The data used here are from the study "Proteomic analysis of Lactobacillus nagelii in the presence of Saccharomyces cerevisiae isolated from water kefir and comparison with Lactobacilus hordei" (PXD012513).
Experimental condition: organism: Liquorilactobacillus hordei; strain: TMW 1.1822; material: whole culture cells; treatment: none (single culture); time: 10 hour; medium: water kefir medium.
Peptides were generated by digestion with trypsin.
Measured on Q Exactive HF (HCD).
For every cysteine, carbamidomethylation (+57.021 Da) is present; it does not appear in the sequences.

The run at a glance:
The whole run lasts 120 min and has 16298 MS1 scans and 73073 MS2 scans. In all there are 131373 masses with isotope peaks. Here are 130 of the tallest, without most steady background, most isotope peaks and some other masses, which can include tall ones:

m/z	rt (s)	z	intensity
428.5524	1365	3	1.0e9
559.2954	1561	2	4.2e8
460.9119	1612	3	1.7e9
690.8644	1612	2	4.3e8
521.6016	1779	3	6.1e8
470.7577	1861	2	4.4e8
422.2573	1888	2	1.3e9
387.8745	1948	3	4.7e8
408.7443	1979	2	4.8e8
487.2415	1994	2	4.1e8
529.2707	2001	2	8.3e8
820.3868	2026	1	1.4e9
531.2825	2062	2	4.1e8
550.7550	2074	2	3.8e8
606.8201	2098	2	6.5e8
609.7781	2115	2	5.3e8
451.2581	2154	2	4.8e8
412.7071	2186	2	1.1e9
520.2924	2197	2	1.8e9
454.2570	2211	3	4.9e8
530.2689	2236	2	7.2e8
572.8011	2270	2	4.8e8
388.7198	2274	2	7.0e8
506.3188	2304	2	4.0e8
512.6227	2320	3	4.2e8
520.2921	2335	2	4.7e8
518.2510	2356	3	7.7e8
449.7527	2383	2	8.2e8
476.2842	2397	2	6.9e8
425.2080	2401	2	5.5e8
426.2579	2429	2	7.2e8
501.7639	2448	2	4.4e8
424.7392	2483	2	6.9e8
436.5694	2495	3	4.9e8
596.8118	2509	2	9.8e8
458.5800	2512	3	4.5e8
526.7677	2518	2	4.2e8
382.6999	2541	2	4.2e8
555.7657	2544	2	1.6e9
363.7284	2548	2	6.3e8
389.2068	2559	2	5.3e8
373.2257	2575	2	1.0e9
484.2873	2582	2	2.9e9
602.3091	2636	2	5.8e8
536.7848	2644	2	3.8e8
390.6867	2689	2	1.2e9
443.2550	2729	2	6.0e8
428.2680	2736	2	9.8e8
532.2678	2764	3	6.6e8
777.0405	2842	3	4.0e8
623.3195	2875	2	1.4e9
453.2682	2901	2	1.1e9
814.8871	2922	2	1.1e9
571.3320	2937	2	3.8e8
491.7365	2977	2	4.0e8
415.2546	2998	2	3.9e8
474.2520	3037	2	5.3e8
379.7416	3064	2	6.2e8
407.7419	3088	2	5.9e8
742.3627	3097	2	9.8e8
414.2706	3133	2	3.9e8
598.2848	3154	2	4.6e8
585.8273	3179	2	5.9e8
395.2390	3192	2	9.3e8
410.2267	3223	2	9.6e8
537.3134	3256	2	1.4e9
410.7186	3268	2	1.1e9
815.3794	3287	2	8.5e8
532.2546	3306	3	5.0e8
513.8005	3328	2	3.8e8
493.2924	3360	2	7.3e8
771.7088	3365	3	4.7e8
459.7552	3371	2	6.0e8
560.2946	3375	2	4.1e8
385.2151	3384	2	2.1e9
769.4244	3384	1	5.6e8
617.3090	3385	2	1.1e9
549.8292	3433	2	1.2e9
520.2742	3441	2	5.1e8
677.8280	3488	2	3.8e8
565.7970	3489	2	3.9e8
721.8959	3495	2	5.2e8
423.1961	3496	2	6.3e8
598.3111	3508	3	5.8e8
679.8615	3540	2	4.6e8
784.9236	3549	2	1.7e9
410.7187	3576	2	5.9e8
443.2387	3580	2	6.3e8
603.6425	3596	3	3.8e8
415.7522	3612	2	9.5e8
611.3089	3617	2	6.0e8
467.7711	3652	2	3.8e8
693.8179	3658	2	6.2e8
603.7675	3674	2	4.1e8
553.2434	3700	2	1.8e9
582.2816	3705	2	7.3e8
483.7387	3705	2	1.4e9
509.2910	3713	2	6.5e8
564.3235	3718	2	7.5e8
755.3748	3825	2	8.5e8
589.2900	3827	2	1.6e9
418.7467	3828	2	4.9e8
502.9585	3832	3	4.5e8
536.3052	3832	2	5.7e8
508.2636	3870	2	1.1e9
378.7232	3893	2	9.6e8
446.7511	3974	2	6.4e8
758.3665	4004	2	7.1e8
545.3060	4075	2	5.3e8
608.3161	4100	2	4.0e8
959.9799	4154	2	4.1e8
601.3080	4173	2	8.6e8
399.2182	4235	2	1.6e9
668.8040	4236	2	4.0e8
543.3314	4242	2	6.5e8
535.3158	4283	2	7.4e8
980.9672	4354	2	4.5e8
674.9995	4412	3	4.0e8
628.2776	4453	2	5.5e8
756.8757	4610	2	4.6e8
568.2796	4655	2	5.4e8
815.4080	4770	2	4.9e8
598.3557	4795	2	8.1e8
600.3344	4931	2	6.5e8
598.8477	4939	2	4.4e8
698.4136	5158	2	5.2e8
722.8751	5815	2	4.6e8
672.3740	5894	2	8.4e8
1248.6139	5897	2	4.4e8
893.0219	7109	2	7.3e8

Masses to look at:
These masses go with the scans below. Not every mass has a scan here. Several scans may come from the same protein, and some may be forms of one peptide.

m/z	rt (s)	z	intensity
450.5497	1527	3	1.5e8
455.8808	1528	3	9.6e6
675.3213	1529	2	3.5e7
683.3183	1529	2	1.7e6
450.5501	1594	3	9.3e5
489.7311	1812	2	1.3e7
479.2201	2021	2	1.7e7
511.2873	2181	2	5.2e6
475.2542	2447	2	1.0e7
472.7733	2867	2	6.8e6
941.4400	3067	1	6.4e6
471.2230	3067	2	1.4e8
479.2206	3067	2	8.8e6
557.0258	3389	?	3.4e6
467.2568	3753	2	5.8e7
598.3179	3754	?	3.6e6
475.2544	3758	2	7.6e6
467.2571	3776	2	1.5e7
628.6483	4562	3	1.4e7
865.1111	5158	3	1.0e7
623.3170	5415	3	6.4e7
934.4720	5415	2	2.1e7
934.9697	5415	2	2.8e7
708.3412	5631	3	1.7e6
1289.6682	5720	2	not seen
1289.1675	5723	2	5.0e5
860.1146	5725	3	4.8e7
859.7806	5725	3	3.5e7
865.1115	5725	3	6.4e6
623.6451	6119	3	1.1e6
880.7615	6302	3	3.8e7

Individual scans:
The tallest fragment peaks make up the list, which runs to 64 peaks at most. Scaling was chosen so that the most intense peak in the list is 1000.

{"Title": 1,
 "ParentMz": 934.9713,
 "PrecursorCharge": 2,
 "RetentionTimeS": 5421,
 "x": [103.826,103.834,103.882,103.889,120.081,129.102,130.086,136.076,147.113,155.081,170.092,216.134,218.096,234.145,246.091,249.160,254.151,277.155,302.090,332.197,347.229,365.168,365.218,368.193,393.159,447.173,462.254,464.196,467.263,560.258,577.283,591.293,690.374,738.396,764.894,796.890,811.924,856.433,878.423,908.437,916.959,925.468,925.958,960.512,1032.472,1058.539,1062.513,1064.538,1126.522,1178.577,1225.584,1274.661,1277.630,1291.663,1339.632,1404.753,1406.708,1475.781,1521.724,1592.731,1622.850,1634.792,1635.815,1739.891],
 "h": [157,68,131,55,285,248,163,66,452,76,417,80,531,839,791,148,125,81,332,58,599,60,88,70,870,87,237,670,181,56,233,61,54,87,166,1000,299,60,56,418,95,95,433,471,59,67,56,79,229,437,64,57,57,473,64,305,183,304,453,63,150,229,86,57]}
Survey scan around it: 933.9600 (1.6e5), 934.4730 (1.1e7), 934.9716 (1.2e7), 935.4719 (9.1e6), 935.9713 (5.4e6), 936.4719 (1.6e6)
Possible sequences:
* NMFALLNRPGYEDLSK via the M+1 peak [99%]
Marked peaks: b3 at 393.159; y2 at 234.145; b2 at 246.091; b4 at 464.196; y3 at 347.229; a2 at 218.096; y11 at 1291.663; b8 at 960.512; b13 at 1521.724; y1 at 147.113; y10 at 1178.577; prec-NH3 2+ at 925.958; y8 at 908.437; y12 at 1404.753; y13 at 1475.781; y14 2+ at 811.924; F immonium at 120.081; y1-H2O at 129.102; y4 at 462.254; b5 at 577.283; b14 at 1634.792; y1-NH3 at 130.086; y14 at 1622.850; prec-H2O 2+ at 925.468; y13 2+ at 738.396; b4-NH3 at 447.173; y2-H2O at 216.134; y9 at 1064.538; int PG at 155.081; Y immonium at 136.076; y5 at 591.293; a3 at 365.168; int FAL at 332.197; b11 at 1277.630; b5-NH3 at 560.258; b6 at 690.374

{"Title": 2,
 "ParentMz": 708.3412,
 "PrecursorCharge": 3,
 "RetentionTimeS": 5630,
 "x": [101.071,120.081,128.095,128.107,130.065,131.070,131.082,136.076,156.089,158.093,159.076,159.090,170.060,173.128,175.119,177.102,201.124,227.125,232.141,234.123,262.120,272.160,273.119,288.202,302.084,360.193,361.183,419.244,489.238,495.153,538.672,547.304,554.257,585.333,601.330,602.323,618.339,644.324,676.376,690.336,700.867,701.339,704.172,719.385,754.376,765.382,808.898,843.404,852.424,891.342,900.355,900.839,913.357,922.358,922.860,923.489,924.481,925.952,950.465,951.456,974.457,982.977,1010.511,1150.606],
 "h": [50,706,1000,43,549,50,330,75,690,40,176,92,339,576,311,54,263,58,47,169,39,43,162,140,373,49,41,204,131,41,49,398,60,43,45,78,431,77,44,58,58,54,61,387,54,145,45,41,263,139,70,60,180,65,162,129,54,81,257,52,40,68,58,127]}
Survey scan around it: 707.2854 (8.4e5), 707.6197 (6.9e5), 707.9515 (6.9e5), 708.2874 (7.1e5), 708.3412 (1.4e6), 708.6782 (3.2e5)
Possible sequences:
* SANFSTDLHSLGQYIQEGR [99%]
Marked peaks: F immonium at 120.081; a2 at 131.082; y1 at 175.119; y15 2+ at 852.424; y8 at 950.465; b2 at 159.076; b3 at 273.119; y6 at 765.382; y4 at 489.238; y16 2+ at 925.952; y5 at 602.323; y11 2+ at 644.324; Y immonium at 136.076; y17 2+ at 982.977; y12 2+ at 700.867; Q immonium at 101.071; y2 at 232.141; y14 2+ at 808.898; y15-H2O 2+ at 843.404; y3 at 361.183; y1-NH3 at 158.093; y17-NH3 2+ at 974.457

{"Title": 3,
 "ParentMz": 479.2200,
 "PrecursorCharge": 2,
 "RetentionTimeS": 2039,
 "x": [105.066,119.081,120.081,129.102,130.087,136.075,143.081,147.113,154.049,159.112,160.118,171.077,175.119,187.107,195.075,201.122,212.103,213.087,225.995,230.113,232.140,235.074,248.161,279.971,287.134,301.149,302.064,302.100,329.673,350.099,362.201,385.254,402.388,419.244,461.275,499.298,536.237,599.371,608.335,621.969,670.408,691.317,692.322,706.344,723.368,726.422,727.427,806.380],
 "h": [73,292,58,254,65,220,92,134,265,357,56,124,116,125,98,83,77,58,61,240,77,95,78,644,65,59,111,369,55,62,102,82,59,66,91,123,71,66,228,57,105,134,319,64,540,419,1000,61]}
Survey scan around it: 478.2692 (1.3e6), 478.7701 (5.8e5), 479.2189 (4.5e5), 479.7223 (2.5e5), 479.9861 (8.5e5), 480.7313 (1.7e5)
Possible sequences:
* SM[Oxidation]DFVNTK [99%]
Marked peaks: y6 at 723.368; y1-H2O at 129.102; y5 at 608.335; y1 at 147.113; b2-CH4SO at 171.077; y3 at 362.201; b2 at 235.074; y4 at 461.275; y2 at 248.161; y1-NH3 at 130.087; y6-NH3 at 706.344; b3 at 350.099; F immonium at 120.081

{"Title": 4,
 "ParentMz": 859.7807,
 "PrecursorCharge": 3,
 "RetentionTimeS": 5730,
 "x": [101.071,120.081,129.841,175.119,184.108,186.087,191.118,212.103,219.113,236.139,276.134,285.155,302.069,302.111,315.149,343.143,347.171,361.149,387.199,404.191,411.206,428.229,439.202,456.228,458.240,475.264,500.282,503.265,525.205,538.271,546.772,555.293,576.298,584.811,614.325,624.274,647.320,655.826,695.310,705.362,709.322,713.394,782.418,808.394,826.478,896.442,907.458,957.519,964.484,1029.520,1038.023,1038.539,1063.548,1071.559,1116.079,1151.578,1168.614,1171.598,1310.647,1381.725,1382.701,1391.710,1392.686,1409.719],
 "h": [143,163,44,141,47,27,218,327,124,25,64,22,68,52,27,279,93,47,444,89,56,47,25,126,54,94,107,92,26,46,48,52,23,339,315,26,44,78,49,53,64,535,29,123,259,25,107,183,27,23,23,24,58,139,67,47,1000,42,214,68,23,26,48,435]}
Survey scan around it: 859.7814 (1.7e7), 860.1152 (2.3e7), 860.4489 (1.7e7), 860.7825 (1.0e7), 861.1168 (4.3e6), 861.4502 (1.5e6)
Possible sequences:
* AFQGVVLAHTDGNVPNMIVNIPDR [99%]
Marked peaks: y10 at 1168.614; y6 at 713.394; y3 at 387.199; b14 at 1409.719; y10 2+ at 584.811; int PN at 212.103; y5 at 614.325; int PNM at 343.143; y7 at 826.478; a2 at 191.118; b13 at 1310.647; y8 at 957.519; F immonium at 120.081; Q immonium at 101.071; y1 at 175.119; y9 at 1071.559; int PNMI at 456.228; b2 at 219.113; y4 at 500.282; a5 at 475.264; b3 at 347.171; b5 at 503.265; b4 at 404.191; b13 2+ at 655.826; y12 at 1381.725; y21 2+ at 1116.079; int FQ at 276.134; int NMIV at 458.240; b14 2+ at 705.362; int PNMIV at 555.293; b14-NH3 at 1392.686; y10-NH3 at 1151.578; int PN-CO at 184.108; b13-NH3 2+ at 647.320; y22-NH3 2+ at 1171.598; int QG at 186.087; b14-H2O at 1391.710; y16 2+ at 896.442; y10-NH3 2+ at 576.298; y19-NH3 2+ at 1029.520; int QGV at 285.155

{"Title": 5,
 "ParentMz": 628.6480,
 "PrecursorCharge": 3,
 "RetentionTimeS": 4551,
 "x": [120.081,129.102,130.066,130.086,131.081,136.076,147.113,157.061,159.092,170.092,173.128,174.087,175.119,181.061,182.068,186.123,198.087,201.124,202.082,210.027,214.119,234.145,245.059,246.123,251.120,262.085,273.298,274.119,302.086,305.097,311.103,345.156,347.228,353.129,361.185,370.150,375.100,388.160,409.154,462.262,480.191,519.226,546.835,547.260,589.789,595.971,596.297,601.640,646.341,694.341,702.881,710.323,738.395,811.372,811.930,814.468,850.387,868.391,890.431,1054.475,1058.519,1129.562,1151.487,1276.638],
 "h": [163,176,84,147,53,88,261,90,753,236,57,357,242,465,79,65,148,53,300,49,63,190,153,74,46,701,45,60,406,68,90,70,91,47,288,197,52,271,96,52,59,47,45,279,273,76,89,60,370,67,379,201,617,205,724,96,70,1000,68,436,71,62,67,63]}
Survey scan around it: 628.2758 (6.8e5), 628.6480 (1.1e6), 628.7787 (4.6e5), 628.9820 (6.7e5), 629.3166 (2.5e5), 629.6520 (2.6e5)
Possible sequences:
* NM[Oxidation]FALLNRPGYEDLSK [99%]
Marked peaks: y14 2+ at 811.930; b2 at 262.085; y13 2+ at 738.395; y12 2+ at 702.881; y11 2+ at 646.341; y10 2+ at 589.789; y1 at 147.113; y2 at 234.145; y1-H2O at 129.102; F immonium at 120.081; b2-NH3 at 245.059; b2-CH4SO at 198.087; y1-NH3 at 130.086; b3 at 409.154; y3 at 347.228; Y immonium at 136.076; b3-CH4SO at 345.156; y8-H2O at 890.431; b4 at 480.191; y4 at 462.262

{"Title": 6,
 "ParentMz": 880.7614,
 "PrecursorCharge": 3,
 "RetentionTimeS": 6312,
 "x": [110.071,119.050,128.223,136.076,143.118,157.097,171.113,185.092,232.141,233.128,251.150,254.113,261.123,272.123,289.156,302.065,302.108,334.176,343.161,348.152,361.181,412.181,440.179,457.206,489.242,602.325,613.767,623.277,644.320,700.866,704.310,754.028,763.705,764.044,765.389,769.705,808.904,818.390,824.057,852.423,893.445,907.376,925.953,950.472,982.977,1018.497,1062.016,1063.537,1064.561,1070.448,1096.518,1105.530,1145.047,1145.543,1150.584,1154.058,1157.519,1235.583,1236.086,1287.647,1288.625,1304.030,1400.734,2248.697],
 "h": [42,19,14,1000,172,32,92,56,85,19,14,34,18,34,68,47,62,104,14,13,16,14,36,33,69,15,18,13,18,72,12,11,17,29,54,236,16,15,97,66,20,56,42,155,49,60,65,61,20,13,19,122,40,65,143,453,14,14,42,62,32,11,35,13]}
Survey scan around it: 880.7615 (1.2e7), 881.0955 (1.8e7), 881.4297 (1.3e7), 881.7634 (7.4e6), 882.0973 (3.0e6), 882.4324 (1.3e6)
Against scan 2, this peptide measures about 517.26 Da heavier. Shared peaks include that scan's y6, y8, y11 2+, y12 2+, y14 2+, y15 2+, y16 2+ and y17 2+.
Possible sequences:
* GIYPSSANFSTDLHSLGQYIQEGR [99%]
Marked peaks: Y immonium at 136.076; y21 2+ at 1154.058; y21 3+ at 769.705; a2 at 143.118; y8 at 950.472; y10 at 1150.584; y20 2+ at 1105.530; b3 at 334.176; y22 3+ at 824.057; b2 at 171.113; y2 at 232.141; y12 2+ at 700.866; y4 at 489.242; y15 2+ at 852.423; y19 2+ at 1062.016; y21-NH3 2+ at 1145.543; y11 at 1287.647; y18 2+ at 1018.497; int PS at 185.092; y6 at 765.389; y17 2+ at 982.977; y16 2+ at 925.953; H immonium at 110.071; y21-H2O 2+ at 1145.047; y12 at 1400.734; int PSS at 272.123; int PSS-H2O at 254.113; int PSSAN at 457.206; int PS-CO at 157.097; y7 at 893.445; y20-H2O 2+ at 1096.518; int YP-CO at 233.128; int YP at 261.123; y11 2+ at 644.320; y14 2+ at 808.904; y3 at 361.181; y5 at 602.325; int LH at 251.150; int PSSA at 343.161; y22 2+ at 1235.583

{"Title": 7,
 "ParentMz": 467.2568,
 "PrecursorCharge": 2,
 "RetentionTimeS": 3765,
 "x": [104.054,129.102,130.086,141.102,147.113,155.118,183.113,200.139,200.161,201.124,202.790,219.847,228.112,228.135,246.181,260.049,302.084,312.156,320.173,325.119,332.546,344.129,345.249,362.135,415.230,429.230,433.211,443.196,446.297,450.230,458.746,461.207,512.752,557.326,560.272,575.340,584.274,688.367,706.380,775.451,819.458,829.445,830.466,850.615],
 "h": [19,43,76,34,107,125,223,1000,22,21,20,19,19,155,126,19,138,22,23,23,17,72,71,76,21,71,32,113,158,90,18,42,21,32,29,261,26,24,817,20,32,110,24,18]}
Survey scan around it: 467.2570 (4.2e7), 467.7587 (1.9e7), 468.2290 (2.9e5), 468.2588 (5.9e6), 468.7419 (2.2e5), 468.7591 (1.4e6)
Possible sequences:
* NLMETVVK [99%]
Marked peaks: a2 at 200.139; y6 at 706.380; y5 at 575.340; int TV-H2O at 183.113; y4 at 446.297; b2 at 228.135; y2 at 246.181; y1 at 147.113; y1-NH3 at 130.086; int MET at 362.135; int MET-H2O at 344.129; y3 at 345.249; int ETVV at 429.230; y1-H2O at 129.102; int METV at 461.207; y5-H2O at 557.326; y7 at 819.458; y6-H2O at 688.367; int TV at 201.124; M immonium at 104.054; prec-NH3 2+ at 458.746

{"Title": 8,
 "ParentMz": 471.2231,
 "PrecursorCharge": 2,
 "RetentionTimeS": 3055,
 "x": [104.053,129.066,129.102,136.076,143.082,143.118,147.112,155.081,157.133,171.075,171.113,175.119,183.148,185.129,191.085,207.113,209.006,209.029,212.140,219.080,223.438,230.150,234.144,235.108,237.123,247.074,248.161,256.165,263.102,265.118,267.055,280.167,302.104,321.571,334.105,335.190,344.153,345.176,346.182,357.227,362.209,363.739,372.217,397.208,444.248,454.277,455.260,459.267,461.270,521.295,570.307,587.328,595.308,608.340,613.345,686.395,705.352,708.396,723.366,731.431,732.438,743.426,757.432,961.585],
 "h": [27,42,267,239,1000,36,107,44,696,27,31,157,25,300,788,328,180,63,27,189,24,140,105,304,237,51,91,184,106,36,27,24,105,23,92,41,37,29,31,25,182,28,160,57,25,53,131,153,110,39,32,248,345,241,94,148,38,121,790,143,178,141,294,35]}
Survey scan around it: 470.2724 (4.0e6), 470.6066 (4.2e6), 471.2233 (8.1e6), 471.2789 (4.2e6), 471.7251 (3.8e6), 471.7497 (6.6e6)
Compared with scan 3, this peptide measures about 15.99 Da lighter. Recurring here: scan 3's y1, y2, y3, y4, y5 and y6. Moved by the same mass: scan 3's b2 to 219.080, b3 to 334.105.
Possible sequences:
* SMDFVNTK [99%]
Marked peaks: y6 at 723.366; a2 at 191.085; y1-H2O at 129.102; y5 at 608.340; b2 at 219.080; y3 at 362.209; y2-H2O at 230.150; y4 at 461.270; y1 at 147.112; b3 at 334.105; y2 at 248.161; y6-H2O at 705.352; y3-NH3 at 345.176; M immonium at 104.053; y4-NH3 at 444.248

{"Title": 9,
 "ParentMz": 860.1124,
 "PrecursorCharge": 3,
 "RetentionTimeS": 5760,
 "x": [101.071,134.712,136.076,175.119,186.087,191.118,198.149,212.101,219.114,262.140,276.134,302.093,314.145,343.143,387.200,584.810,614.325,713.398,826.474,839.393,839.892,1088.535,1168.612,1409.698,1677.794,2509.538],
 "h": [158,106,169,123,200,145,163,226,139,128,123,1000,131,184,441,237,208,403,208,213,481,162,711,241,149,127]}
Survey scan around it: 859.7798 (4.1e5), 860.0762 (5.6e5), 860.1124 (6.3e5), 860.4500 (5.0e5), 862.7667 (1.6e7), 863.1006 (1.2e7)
Possible sequences:
* AFQGVVLAHTDGNVPNMIVNIPDR via the M+1 peak [80%]
* AFQGVVLAHTDGDVPNMIVNIPDR [10%]
More than one peptide fits the precursor and some of the fragments.
Marked peaks (first sequence): y10 at 1168.612; y3 at 387.200; y6 at 713.398; b14 at 1409.698; y10 2+ at 584.810; int PN at 212.101; y5 at 614.325; y7 at 826.474; int QG at 186.087; int PNM at 343.143; Q immonium at 101.071; a2 at 191.118; b2 at 219.114; int FQ at 276.134; y1 at 175.119

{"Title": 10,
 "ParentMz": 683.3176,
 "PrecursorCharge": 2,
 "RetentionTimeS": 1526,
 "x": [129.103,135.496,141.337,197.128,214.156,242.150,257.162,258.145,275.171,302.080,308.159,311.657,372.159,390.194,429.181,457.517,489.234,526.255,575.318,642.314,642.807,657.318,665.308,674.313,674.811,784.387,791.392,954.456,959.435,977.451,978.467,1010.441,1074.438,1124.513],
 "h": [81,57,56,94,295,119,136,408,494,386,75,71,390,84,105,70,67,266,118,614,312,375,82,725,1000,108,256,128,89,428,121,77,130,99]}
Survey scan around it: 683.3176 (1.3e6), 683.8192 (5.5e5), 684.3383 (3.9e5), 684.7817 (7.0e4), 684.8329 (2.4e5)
Possible sequences:
* QLM[Oxidation]GESEGKDQK [99%]
Marked peaks: prec-NH3 2+ at 674.811; prec-H2O 2+ at 674.313; y2 at 275.171; y9 at 977.451; y2-NH3 at 258.145; b3-NH3 at 372.159; a2 at 214.156; y7 at 791.392; y2-H2O at 257.162; b10-NH3 at 1074.438; b2 at 242.150; y5 at 575.318; b4-NH3 at 429.181; y9-H2O at 959.435; y3 at 390.194; y1-H2O at 129.103; y9 2+ at 489.234

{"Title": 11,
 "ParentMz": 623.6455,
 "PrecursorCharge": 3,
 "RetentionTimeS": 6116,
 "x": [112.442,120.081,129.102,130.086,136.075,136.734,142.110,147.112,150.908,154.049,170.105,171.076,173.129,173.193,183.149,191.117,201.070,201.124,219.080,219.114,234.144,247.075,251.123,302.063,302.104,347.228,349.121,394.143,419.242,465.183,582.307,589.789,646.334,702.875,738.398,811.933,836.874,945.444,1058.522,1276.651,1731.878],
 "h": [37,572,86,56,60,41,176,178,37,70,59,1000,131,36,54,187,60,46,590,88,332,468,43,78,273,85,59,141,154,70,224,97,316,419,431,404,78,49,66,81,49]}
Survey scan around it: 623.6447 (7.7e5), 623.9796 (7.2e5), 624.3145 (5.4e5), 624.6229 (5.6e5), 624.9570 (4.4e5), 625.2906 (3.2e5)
Relative to scan 5, the neutral mass is about 15.01 Da lighter. Shared peaks include that scan's y1, y2, y3, y10 2+, y11 2+, y12 2+, y13 2+ and y14 2+. Shifted by that mass: that scan's b2 to 247.075, b3 to 394.143, b4 to 465.183.
Possible sequences:
* N[Deamidated]MFALLNRPGYEDLSK [98%]
Marked peaks: a2 at 219.080; F immonium at 120.081; b2 at 247.075; y13 2+ at 738.398; y12 2+ at 702.875; y14 2+ at 811.933; y2 at 234.144; y11 2+ at 646.334; int FA-CO at 191.117; y1 at 147.112; b3 at 394.143; int LS-CO at 173.129; y10 2+ at 589.789; int FA at 219.114; y1-H2O at 129.102; y3 at 347.228; b4 at 465.183; Y immonium at 136.075; y1-NH3 at 130.086; int LS at 201.124

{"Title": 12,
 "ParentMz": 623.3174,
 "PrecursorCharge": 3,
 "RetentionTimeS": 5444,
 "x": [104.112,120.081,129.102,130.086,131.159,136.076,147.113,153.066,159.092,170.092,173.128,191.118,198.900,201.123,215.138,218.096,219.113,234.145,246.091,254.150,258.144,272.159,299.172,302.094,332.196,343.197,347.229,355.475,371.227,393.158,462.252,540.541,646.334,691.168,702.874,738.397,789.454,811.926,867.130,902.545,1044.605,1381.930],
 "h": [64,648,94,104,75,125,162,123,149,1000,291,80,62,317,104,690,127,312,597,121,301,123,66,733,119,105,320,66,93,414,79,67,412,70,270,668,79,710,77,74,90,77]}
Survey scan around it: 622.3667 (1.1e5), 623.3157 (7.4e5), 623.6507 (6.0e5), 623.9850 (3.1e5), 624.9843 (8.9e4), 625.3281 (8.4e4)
Compared with scan 11, the neutral mass is about 0.98 Da lighter. The peaks in common include that scan's y1, y2, y3, y11 2+, y12 2+, y13 2+ and y14 2+. Shifted by that mass: scan 11's b2 to 246.091, b3 to 393.158.
Possible sequences:
* NMFALLNRPGYEDLSK [99%]
Marked peaks: y14 2+ at 811.926; a2 at 218.096; y13 2+ at 738.397; F immonium at 120.081; b2 at 246.091; b3 at 393.158; y11 2+ at 646.334; y3 at 347.229; int LS at 201.123; y2 at 234.145; int LS-CO at 173.128; y12 2+ at 702.874; y1 at 147.113; int FA at 219.113; Y immonium at 136.076; int FAL at 332.196; y1-NH3 at 130.086; y1-H2O at 129.102; int FA-CO at 191.118; y4 at 462.252

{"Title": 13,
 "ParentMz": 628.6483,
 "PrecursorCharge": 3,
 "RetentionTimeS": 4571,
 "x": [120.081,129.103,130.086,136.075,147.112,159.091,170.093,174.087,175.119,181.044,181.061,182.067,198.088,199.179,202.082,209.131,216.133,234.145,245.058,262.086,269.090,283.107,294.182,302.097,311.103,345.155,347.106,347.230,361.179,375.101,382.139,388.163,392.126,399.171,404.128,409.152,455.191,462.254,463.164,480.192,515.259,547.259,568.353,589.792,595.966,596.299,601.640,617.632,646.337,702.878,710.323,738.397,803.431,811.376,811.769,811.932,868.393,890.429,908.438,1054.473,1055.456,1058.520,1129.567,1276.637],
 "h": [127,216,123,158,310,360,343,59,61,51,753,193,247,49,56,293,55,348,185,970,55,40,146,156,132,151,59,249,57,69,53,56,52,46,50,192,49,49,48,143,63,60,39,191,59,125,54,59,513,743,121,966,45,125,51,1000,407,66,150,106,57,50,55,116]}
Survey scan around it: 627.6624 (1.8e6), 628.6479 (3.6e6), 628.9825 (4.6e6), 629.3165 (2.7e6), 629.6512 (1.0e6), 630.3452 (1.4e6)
The same precursor as scan 5 and at about the same time. Recurring here: scan 5's y2, y3, y4, y10 2+, y11 2+, y12 2+, y13 2+ and y14 2+.
Possible sequences:
* NM[Oxidation]FALLNRPGYEDLSK [99%]
Marked peaks: y14 2+ at 811.932; b2 at 262.086; y13 2+ at 738.397; y12 2+ at 702.878; y11 2+ at 646.337; y2 at 234.145; y1 at 147.112; y3 at 347.230; b2-CH4SO at 198.088; y1-H2O at 129.103; b3 at 409.152; y10 2+ at 589.792; b2-NH3 at 245.058; Y immonium at 136.075; b3-CH4SO at 345.155; y8 at 908.438; b4 at 480.192; F immonium at 120.081; y7 at 811.376; y1-NH3 at 130.086; y8-H2O at 890.429; y2-H2O at 216.133; b3-NH3 at 392.126; y4 at 462.254; b4-NH3 at 463.164

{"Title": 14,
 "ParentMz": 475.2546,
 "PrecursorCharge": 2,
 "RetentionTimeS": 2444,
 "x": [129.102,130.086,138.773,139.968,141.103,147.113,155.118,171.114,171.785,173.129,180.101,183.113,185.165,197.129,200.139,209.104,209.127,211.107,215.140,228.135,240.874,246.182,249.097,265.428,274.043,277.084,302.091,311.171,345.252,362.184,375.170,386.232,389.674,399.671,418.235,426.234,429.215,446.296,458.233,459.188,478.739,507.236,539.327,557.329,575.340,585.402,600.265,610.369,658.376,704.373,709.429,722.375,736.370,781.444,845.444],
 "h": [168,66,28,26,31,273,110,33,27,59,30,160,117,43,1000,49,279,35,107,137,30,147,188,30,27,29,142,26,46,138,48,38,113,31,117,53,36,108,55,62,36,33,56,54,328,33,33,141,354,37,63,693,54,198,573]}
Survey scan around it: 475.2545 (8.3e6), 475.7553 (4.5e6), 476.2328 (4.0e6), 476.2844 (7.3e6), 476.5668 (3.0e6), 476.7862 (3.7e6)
Against scan 7, this peptide measures about 16.00 Da heavier. The peaks in common include that scan's b2, y1, y2, y3, y4 and y5. Moved by the same mass: that scan's y6 to 722.375.
Possible sequences:
* NLM[Oxidation]ETVVK [99%]
Marked peaks: a2 at 200.139; y6 at 722.375; y6-CH4SO at 658.376; y5 at 575.340; y1 at 147.113; y1-H2O at 129.102; y2 at 246.182; b2 at 228.135; y7 2+ at 418.235; y4 at 446.296; y4-NH3 2+ at 215.140; y1-NH3 at 130.086; y5-H2O at 557.329; b3 at 375.170; y3 at 345.252; y7-CH4SO 2+ at 386.232; y6-H2O at 704.373; b2-NH3 at 211.107; int M[Oxidation]E at 277.084; b3-CH4SO at 311.171

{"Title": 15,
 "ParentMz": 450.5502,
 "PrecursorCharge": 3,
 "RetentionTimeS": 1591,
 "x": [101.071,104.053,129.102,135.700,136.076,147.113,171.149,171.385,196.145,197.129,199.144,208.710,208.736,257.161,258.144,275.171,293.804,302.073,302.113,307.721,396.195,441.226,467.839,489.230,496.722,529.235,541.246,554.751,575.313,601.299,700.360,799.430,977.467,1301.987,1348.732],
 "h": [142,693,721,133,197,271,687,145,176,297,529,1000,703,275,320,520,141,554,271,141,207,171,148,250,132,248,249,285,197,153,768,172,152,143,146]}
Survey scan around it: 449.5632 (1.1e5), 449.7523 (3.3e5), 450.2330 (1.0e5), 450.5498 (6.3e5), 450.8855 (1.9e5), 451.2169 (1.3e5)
Against scan 10, this peptide measures about 15.99 Da lighter. Recurring here: scan 10's y2, y5 and y9 2+.
Possible sequences:
* QLMGESEGKDQK [99%]
Marked peaks: y1-H2O at 129.102; M immonium at 104.053; y2 at 275.171; y2-NH3 at 258.144; y10 2+ at 554.751; y2-H2O at 257.161; y1 at 147.113; y9 2+ at 489.230; b5-H2O at 541.246; b10-H2O 2+ at 529.235; y7 2+ at 396.195; y5 at 575.313; a1 at 101.071

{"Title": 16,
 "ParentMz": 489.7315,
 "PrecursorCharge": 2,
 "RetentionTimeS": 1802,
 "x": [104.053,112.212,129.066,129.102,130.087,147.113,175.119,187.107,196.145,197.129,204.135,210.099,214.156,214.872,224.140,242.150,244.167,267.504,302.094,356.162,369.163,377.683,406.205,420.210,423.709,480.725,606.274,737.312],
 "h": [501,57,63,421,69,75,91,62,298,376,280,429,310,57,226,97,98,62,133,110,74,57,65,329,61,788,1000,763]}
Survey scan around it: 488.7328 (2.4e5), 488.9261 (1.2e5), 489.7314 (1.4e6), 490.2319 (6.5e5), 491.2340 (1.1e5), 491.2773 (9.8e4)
Relative to scan 15, this peptide measures about 371.18 Da lighter. Shared peaks include that scan's y1. Moved by the same mass, divided by the ion's charge: scan 15's y5 to 204.135 (y2 here), y10 2+ to 369.163 (y7 2+ here).
Possible sequences:
* QLMGESEGK [99%]
Marked peaks: y6 at 606.274; prec-H2O 2+ at 480.725; y7 at 737.312; M immonium at 104.053; y1-H2O at 129.102; y4 at 420.210; a2 at 214.156; y2 at 204.135; b2-H2O at 224.140; b3-NH3 at 356.162; b2 at 242.150; y1 at 147.113; y7 2+ at 369.163; y1-NH3 at 130.087; y2-NH3 at 187.107

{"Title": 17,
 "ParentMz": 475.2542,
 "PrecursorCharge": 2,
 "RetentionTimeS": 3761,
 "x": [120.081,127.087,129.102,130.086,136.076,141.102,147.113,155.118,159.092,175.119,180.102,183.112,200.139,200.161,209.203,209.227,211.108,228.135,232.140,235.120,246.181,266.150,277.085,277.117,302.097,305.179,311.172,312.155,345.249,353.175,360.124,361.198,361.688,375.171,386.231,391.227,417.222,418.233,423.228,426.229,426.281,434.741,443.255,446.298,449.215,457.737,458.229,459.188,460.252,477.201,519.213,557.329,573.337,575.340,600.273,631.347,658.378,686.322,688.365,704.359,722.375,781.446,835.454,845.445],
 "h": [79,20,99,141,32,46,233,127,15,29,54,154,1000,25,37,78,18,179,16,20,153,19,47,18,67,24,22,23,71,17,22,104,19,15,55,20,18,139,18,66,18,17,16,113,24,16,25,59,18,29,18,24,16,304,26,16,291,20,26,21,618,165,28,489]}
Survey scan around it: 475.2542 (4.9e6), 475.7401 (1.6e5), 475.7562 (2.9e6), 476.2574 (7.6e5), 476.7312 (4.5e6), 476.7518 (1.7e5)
The same precursor as scan 14, but 22 min later. Shared peaks include that scan's b3, y1, y2, y3, y4, y5, y6 and y7 2+.
Possible sequences:
* NLM[Oxidation]ETVVK [99%]
Marked peaks: a2 at 200.139; y6 at 722.375; y5 at 575.340; y6-CH4SO at 658.378; y1 at 147.113; b2 at 228.135; y2 at 246.181; y1-NH3 at 130.086; y7 2+ at 418.233; y4 at 446.298; y1-H2O at 129.102; y3 at 345.249; y7-CH4SO 2+ at 386.231; int M[Oxidation]E at 277.085; int M[Oxidation]ETV at 477.201; y7 at 835.454; y5-H2O at 557.329; b3-CH4SO at 311.172; y6-H2O at 704.359; b6-H2O at 686.322; y6 2+ at 361.688; b2-NH3 at 211.108; y6-NH3 2+ at 353.175; prec-CH4SO 2+ at 443.255; b3 at 375.171

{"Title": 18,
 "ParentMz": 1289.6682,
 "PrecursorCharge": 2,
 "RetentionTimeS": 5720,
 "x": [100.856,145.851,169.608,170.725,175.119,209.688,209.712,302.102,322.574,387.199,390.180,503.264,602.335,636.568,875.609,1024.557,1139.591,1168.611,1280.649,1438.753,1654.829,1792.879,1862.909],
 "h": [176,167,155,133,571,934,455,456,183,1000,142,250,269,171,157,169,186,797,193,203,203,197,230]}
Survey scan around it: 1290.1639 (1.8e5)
Possible sequences:
* AFQGVVLAHTDGNVPNMIVNIPDR via the M+1 peak [90%]
Marked peaks: y3 at 387.199; y10 at 1168.611; y1 at 175.119; b6 at 602.335; b5 at 503.264; y17 at 1862.909; y15 at 1654.829; y13 at 1438.753; prec-NH3 2+ at 1280.649; b11 at 1139.591; b10 at 1024.557

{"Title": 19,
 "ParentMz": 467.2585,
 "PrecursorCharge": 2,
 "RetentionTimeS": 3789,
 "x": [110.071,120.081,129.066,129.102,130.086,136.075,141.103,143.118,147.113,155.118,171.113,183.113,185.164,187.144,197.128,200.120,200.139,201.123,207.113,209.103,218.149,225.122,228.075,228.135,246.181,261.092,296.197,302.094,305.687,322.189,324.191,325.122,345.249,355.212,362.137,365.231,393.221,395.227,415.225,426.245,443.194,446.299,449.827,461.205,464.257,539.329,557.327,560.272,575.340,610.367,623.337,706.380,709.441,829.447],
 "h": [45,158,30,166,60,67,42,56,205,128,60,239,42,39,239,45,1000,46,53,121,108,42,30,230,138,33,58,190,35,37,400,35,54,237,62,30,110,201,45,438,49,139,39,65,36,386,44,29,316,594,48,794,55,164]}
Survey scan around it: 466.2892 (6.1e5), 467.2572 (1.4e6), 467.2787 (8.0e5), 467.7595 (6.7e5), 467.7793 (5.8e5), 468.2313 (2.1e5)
The same precursor as scan 7 and at about the same time. Recurring here: scan 7's b2, y1, y2, y3, y4, y5 and y6.
Possible sequences:
* NLMETVVK [99%]
Marked peaks: a2 at 200.139; y6 at 706.380; y5 at 575.340; b2 at 228.135; y1 at 147.113; y1-H2O at 129.102; y4 at 446.299; y2 at 246.181; int METV at 461.205; int MET at 362.137; y1-NH3 at 130.086; y3 at 345.249; y5-H2O at 557.327

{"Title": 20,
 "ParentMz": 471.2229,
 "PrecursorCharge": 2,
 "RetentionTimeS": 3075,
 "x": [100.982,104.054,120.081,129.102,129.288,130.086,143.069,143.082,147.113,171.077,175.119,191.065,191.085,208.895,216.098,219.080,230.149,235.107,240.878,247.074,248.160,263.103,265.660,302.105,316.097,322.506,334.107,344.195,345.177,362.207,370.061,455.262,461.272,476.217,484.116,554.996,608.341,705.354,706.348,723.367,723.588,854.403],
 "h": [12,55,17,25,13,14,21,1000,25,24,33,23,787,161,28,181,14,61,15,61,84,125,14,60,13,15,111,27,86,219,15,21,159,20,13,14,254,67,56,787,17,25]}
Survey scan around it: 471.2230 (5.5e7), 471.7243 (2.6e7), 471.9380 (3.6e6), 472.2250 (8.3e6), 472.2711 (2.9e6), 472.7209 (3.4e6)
Same precursor as scan 8 and at about the same time. Recurring here: scan 8's b2, b3, y1, y2, y3, y4, y5 and y6.
Possible sequences:
* SMDFVNTK [99%]
Marked peaks: a2 at 191.085; y6 at 723.367; y5 at 608.341; y3 at 362.207; b2 at 219.080; y4 at 461.272; int DF at 263.103; b3 at 334.107; y3-NH3 at 345.177; y2 at 248.160; y6-H2O at 705.354; int DF-CO at 235.107; int MD at 247.074; M immonium at 104.054; int NT at 216.098; y3-H2O at 344.195; y7 at 854.403; y1-H2O at 129.102; y1 at 147.113; int DFVN at 476.217; F immonium at 120.081; y2-H2O at 230.149; y1-NH3 at 130.086; b3-H2O at 316.097

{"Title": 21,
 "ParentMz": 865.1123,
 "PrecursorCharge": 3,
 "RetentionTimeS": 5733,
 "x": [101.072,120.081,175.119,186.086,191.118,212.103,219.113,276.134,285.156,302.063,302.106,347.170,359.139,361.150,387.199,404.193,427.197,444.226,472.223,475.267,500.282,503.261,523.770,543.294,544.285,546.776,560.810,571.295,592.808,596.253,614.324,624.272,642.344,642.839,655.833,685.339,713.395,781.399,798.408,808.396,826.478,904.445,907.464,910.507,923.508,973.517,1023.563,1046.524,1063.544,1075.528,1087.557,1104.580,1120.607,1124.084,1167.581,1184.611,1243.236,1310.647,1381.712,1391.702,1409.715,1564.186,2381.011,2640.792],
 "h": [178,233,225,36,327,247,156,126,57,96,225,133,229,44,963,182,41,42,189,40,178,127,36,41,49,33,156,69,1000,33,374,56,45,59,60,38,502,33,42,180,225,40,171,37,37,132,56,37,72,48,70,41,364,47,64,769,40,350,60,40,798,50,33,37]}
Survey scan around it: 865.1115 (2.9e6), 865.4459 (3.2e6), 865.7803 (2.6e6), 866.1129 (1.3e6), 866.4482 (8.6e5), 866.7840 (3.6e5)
Against scan 4, the neutral mass is about 15.99 Da heavier. The peaks in common include that scan's b13 2+, b14, y1, y3, y4, y5, y6 and y7. Shifted by that mass, divided by the ion's charge: scan 4's y8 to 973.517, y9 to 1087.557, y10 to 1184.611, y10 2+ to 592.808, y16 2+ to 904.445.
Possible sequences:
* AFQGVVLAHTDGNVPNM[Oxidation]IVNIPDR [99%]
Marked peaks: y10 2+ at 592.808; y3 at 387.199; b14 at 1409.715; y10 at 1184.611; y6 at 713.395; y5 at 614.324; y10-CH4SO at 1120.607; b13 at 1310.647; a2 at 191.118; int PN at 212.103; F immonium at 120.081; int PNM[Oxidation] at 359.139; y1 at 175.119; y7 at 826.478; int PNM[Oxidation]I at 472.223; b4 at 404.193; y4 at 500.282; Q immonium at 101.072; y10-CH4SO 2+ at 560.810; b2 at 219.113; b3 at 347.170; y8 at 973.517; b5 at 503.261; int FQ at 276.134; y9 at 1087.557; int PNM[Oxidation]IV at 571.295; y10-NH3 at 1167.581; b13 2+ at 655.833; y11 2+ iso1 at 642.839; int QGV at 285.156; y9-CH4SO at 1023.563; y9 2+ at 544.285; y21 2+ at 1124.084; y11 2+ at 642.344; y16 2+ at 904.445; a5 at 475.267; b14-H2O at 1391.702; int PNM[Oxidation]IVN at 685.339; b9 at 923.508; int QG at 186.086

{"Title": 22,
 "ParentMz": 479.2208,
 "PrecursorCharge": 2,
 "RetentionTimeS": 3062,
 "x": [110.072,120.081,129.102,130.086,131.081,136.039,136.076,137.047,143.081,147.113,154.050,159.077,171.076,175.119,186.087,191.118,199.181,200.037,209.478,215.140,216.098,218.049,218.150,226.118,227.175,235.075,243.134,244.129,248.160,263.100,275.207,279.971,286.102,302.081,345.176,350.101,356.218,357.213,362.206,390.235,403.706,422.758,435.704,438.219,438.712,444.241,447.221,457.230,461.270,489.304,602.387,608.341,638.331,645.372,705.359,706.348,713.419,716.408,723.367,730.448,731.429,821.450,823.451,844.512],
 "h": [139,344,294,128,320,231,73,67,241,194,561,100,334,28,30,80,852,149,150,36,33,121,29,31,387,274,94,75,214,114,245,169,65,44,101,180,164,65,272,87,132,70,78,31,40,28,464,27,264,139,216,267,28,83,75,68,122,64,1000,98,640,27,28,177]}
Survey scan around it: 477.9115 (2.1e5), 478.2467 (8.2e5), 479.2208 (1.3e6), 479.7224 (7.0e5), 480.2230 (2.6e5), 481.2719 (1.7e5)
Same precursor as scan 3, but 17 min later. Recurring here: scan 3's b2, b3, y1, y2, y3, y4, y5 and y6.
Possible sequences:
* SM[Oxidation]DFVNTK [99%]
Marked peaks: y6 at 723.367; prec-CH4SO 2+ at 447.221; F immonium at 120.081; b2-CH4SO at 171.076; y1-H2O at 129.102; b2 at 235.075; y3 at 362.206; y5 at 608.341; y4 at 461.270; y2 at 248.160; y1 at 147.113; b3 at 350.101; y7-CH4SO 2+ at 403.706; y1-NH3 at 130.086; y3-NH3 at 345.176; y7 2+ at 435.704; y6-H2O at 705.359; y6-NH3 at 706.348; b3-CH4SO at 286.102; y4-NH3 at 444.241
Further peaks fit a co-eluting peptide: LLEIVDKK (2+), giving b2 at 227.175; y2 at 275.207; b3 at 356.218; y3 at 390.235; y4 at 489.304; y5 at 602.387; y6 at 731.429; y7 at 844.512

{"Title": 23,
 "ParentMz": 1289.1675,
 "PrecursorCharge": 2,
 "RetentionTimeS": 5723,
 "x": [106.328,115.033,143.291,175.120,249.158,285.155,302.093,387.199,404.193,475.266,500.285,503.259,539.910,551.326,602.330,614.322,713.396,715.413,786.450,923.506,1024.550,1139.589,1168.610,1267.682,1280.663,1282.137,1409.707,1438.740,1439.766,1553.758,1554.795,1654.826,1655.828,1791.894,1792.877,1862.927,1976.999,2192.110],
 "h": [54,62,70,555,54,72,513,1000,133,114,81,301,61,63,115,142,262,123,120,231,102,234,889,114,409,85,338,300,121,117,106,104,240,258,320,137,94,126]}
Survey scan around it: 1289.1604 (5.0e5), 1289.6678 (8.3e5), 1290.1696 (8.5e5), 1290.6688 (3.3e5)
The same neutral mass as scan 4, at another charge and at about the same time. Shared peaks include scan 4's b5, b14, y1, y3, y4, y5, y6 and y10.
Possible sequences:
* AFQGVVLAHTDGNVPNMIVNIPDR [99%]
Marked peaks: y3 at 387.199; y10 at 1168.610; y1 at 175.120; prec-NH3 2+ at 1280.663; b14 at 1409.707; b5 at 503.259; y13 at 1438.740; y6 at 713.396; y16 at 1791.894; b11 at 1139.589; b9 at 923.506; y5 at 614.322; y17 at 1862.927; b4 at 404.193; b7 at 715.413; b8 at 786.450; y14 at 1553.758; b6 at 602.330; a5 at 475.266; y11 at 1267.682; y15 at 1654.826; b10 at 1024.550; y4 at 500.285; int QGV at 285.155

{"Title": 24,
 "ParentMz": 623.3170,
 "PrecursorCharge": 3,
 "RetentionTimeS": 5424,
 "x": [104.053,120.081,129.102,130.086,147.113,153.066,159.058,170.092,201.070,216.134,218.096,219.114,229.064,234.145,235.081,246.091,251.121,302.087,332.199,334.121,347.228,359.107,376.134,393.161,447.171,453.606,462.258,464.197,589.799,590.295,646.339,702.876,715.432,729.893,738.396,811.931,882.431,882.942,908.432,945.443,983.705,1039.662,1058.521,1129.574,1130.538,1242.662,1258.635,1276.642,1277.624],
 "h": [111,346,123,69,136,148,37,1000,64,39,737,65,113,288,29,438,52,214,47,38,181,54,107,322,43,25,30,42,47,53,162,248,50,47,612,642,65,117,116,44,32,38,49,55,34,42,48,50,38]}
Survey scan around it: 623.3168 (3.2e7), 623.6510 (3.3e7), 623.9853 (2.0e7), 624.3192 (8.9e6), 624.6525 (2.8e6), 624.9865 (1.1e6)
The same precursor as scan 12 and at about the same time. The peaks in common include scan 12's y1, y2, y3, y4, y11 2+, y12 2+, y13 2+ and y14 2+.
Possible sequences:
* NMFALLNRPGYEDLSK [99%]
Marked peaks: a2 at 218.096; y14 2+ at 811.931; y13 2+ at 738.396; b2 at 246.091; F immonium at 120.081; b3 at 393.161; y2 at 234.145; y12 2+ at 702.876; y3 at 347.228; y11 2+ at 646.339; y1 at 147.113; y1-H2O at 129.102; y8 at 908.432; b2-NH3 at 229.064; M immonium at 104.053; b3-NH3 at 376.134; y1-NH3 at 130.086; int FA at 219.114; y10 2+ at 589.799; int FAL at 332.199; y13-NH3 2+ at 729.893; b4-NH3 at 447.171; b4 at 464.197; y2-H2O at 216.134; b11 at 1277.624; y4 at 462.258

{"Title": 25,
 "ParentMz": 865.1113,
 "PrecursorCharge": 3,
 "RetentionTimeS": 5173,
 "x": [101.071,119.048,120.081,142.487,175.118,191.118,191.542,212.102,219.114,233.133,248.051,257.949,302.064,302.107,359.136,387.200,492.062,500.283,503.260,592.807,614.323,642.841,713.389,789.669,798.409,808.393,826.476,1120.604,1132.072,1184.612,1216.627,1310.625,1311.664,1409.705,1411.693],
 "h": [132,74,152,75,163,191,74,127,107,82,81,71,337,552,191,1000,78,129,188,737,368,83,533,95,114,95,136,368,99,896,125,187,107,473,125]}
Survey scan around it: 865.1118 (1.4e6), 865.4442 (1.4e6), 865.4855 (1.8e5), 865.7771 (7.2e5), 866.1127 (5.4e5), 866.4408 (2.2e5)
Same precursor as scan 21, but 9 min earlier. Shared peaks include scan 21's y1, y3, y4, y5, y6, y7, y10 and y10 2+.
Possible sequences:
* AFQGVVLAHTDGNVPNM[Oxidation]IVNIPDR [90%]
Marked peaks: y3 at 387.200; y10 at 1184.612; y10 2+ at 592.807; y6 at 713.389; b14 at 1409.705; y5 at 614.323; y10-CH4SO at 1120.604; a2 at 191.118; int PNM[Oxidation] at 359.136; b5 at 503.260; b13 at 1310.625; y1 at 175.118; F immonium at 120.081; y7 at 826.476; Q immonium at 101.071; y4 at 500.283; int PN at 212.102; b2 at 219.114

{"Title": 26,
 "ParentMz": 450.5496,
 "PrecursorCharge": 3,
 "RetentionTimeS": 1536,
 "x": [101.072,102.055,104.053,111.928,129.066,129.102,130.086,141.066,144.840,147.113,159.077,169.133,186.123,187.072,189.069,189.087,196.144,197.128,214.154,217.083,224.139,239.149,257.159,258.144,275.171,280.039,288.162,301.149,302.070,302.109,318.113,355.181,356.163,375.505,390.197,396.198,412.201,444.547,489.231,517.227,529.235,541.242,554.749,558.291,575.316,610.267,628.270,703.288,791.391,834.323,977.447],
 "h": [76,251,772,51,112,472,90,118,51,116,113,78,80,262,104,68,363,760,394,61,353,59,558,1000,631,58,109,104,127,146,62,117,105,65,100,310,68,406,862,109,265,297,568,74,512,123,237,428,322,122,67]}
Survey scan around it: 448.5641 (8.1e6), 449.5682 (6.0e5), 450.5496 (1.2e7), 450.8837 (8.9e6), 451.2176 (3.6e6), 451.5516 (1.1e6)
Same precursor as scan 15. Shared peaks include that scan's y1, y2, y5, y7 2+, y9 2+ and y10 2+.
Possible sequences:
* QLMGESEGKDQK [99%]
Marked peaks: y2-NH3 at 258.144; y9 2+ at 489.231; M immonium at 104.053; y2 at 275.171; y10 2+ at 554.749; y2-H2O at 257.159; y5 at 575.316; y1-H2O at 129.102; prec-H2O 3+ at 444.547; a2 at 214.154; b2-H2O at 224.139; y7 at 791.391; y7 2+ at 396.198; b5-H2O at 541.242; b10-H2O 2+ at 529.235; int GE at 187.072; E immonium at 102.055; b6-H2O at 628.270; b3-H2O at 355.181; y1 at 147.113; int GE-CO at 159.077; y5 2+ at 288.162; b3-NH3 at 356.163; int GKD at 301.149; int MG at 189.069; y3 at 390.197; y1-NH3 at 130.086; int GK at 186.123; a1 at 101.072; y5-NH3 at 558.291; b4-H2O at 412.201; int ES-CO at 189.087; y9 at 977.447; int MGE at 318.113; int ES at 217.083

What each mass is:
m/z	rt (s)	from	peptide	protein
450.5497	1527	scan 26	QLMGESEGKDQK	pgi
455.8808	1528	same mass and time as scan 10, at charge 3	QLM[Oxidation]GESEGKDQK	pgi
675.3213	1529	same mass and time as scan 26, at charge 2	QLMGESEGKDQK	pgi
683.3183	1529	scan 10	QLM[Oxidation]GESEGKDQK	pgi
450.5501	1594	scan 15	QLMGESEGKDQK	pgi
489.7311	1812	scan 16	QLMGESEGK	pgi
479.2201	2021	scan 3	SM[Oxidation]DFVNTK	pgi
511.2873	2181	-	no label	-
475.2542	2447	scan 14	NLM[Oxidation]ETVVK	pgi
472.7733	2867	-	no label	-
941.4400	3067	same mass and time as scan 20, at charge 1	SMDFVNTK	pgi
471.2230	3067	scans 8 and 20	SMDFVNTK	pgi
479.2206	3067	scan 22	SM[Oxidation]DFVNTK	pgi
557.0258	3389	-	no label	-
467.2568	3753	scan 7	NLMETVVK	pgi
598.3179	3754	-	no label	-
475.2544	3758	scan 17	NLM[Oxidation]ETVVK	pgi
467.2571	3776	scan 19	NLMETVVK	pgi
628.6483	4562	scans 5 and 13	NM[Oxidation]FALLNRPGYEDLSK	pgi
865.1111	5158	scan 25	AFQGVVLAHTDGNVPNM[Oxidation]IVNIPDR	pgi
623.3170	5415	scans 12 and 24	NMFALLNRPGYEDLSK	pgi
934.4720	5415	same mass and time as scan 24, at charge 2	NMFALLNRPGYEDLSK	pgi
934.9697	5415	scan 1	NMFALLNRPGYEDLSK via the M+1 peak	pgi
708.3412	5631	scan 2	SANFSTDLHSLGQYIQEGR	pgi
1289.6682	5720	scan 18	AFQGVVLAHTDGNVPNMIVNIPDR via the M+1 peak	pgi
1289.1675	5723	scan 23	AFQGVVLAHTDGNVPNMIVNIPDR	pgi
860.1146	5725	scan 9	AFQGVVLAHTDGNVPNMIVNIPDR via the M+1 peak (uncertain)	pgi, if the peptide is right
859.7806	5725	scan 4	AFQGVVLAHTDGNVPNMIVNIPDR	pgi
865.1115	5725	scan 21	AFQGVVLAHTDGNVPNM[Oxidation]IVNIPDR	pgi
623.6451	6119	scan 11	N[Deamidated]MFALLNRPGYEDLSK	pgi
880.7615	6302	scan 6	GIYPSSANFSTDLHSLGQYIQEGR	pgi

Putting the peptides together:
- Scans 1, 2, 3, 4, 5, 6, 7, 8, 10, 11, 12, 13, 14, 15, 16, 17, 18, 19, 20, 21, 22, 23, 24, 25 and 26: 8 peptides of Glucose-6-phosphate isomerase (pgi, A0A3S6QQ96, Liquorilactobacillus hordei). These scans cover residues 286-321, 323-330, 357-388 and 427-442 of its 449 residues. Scan 9 may belong here too.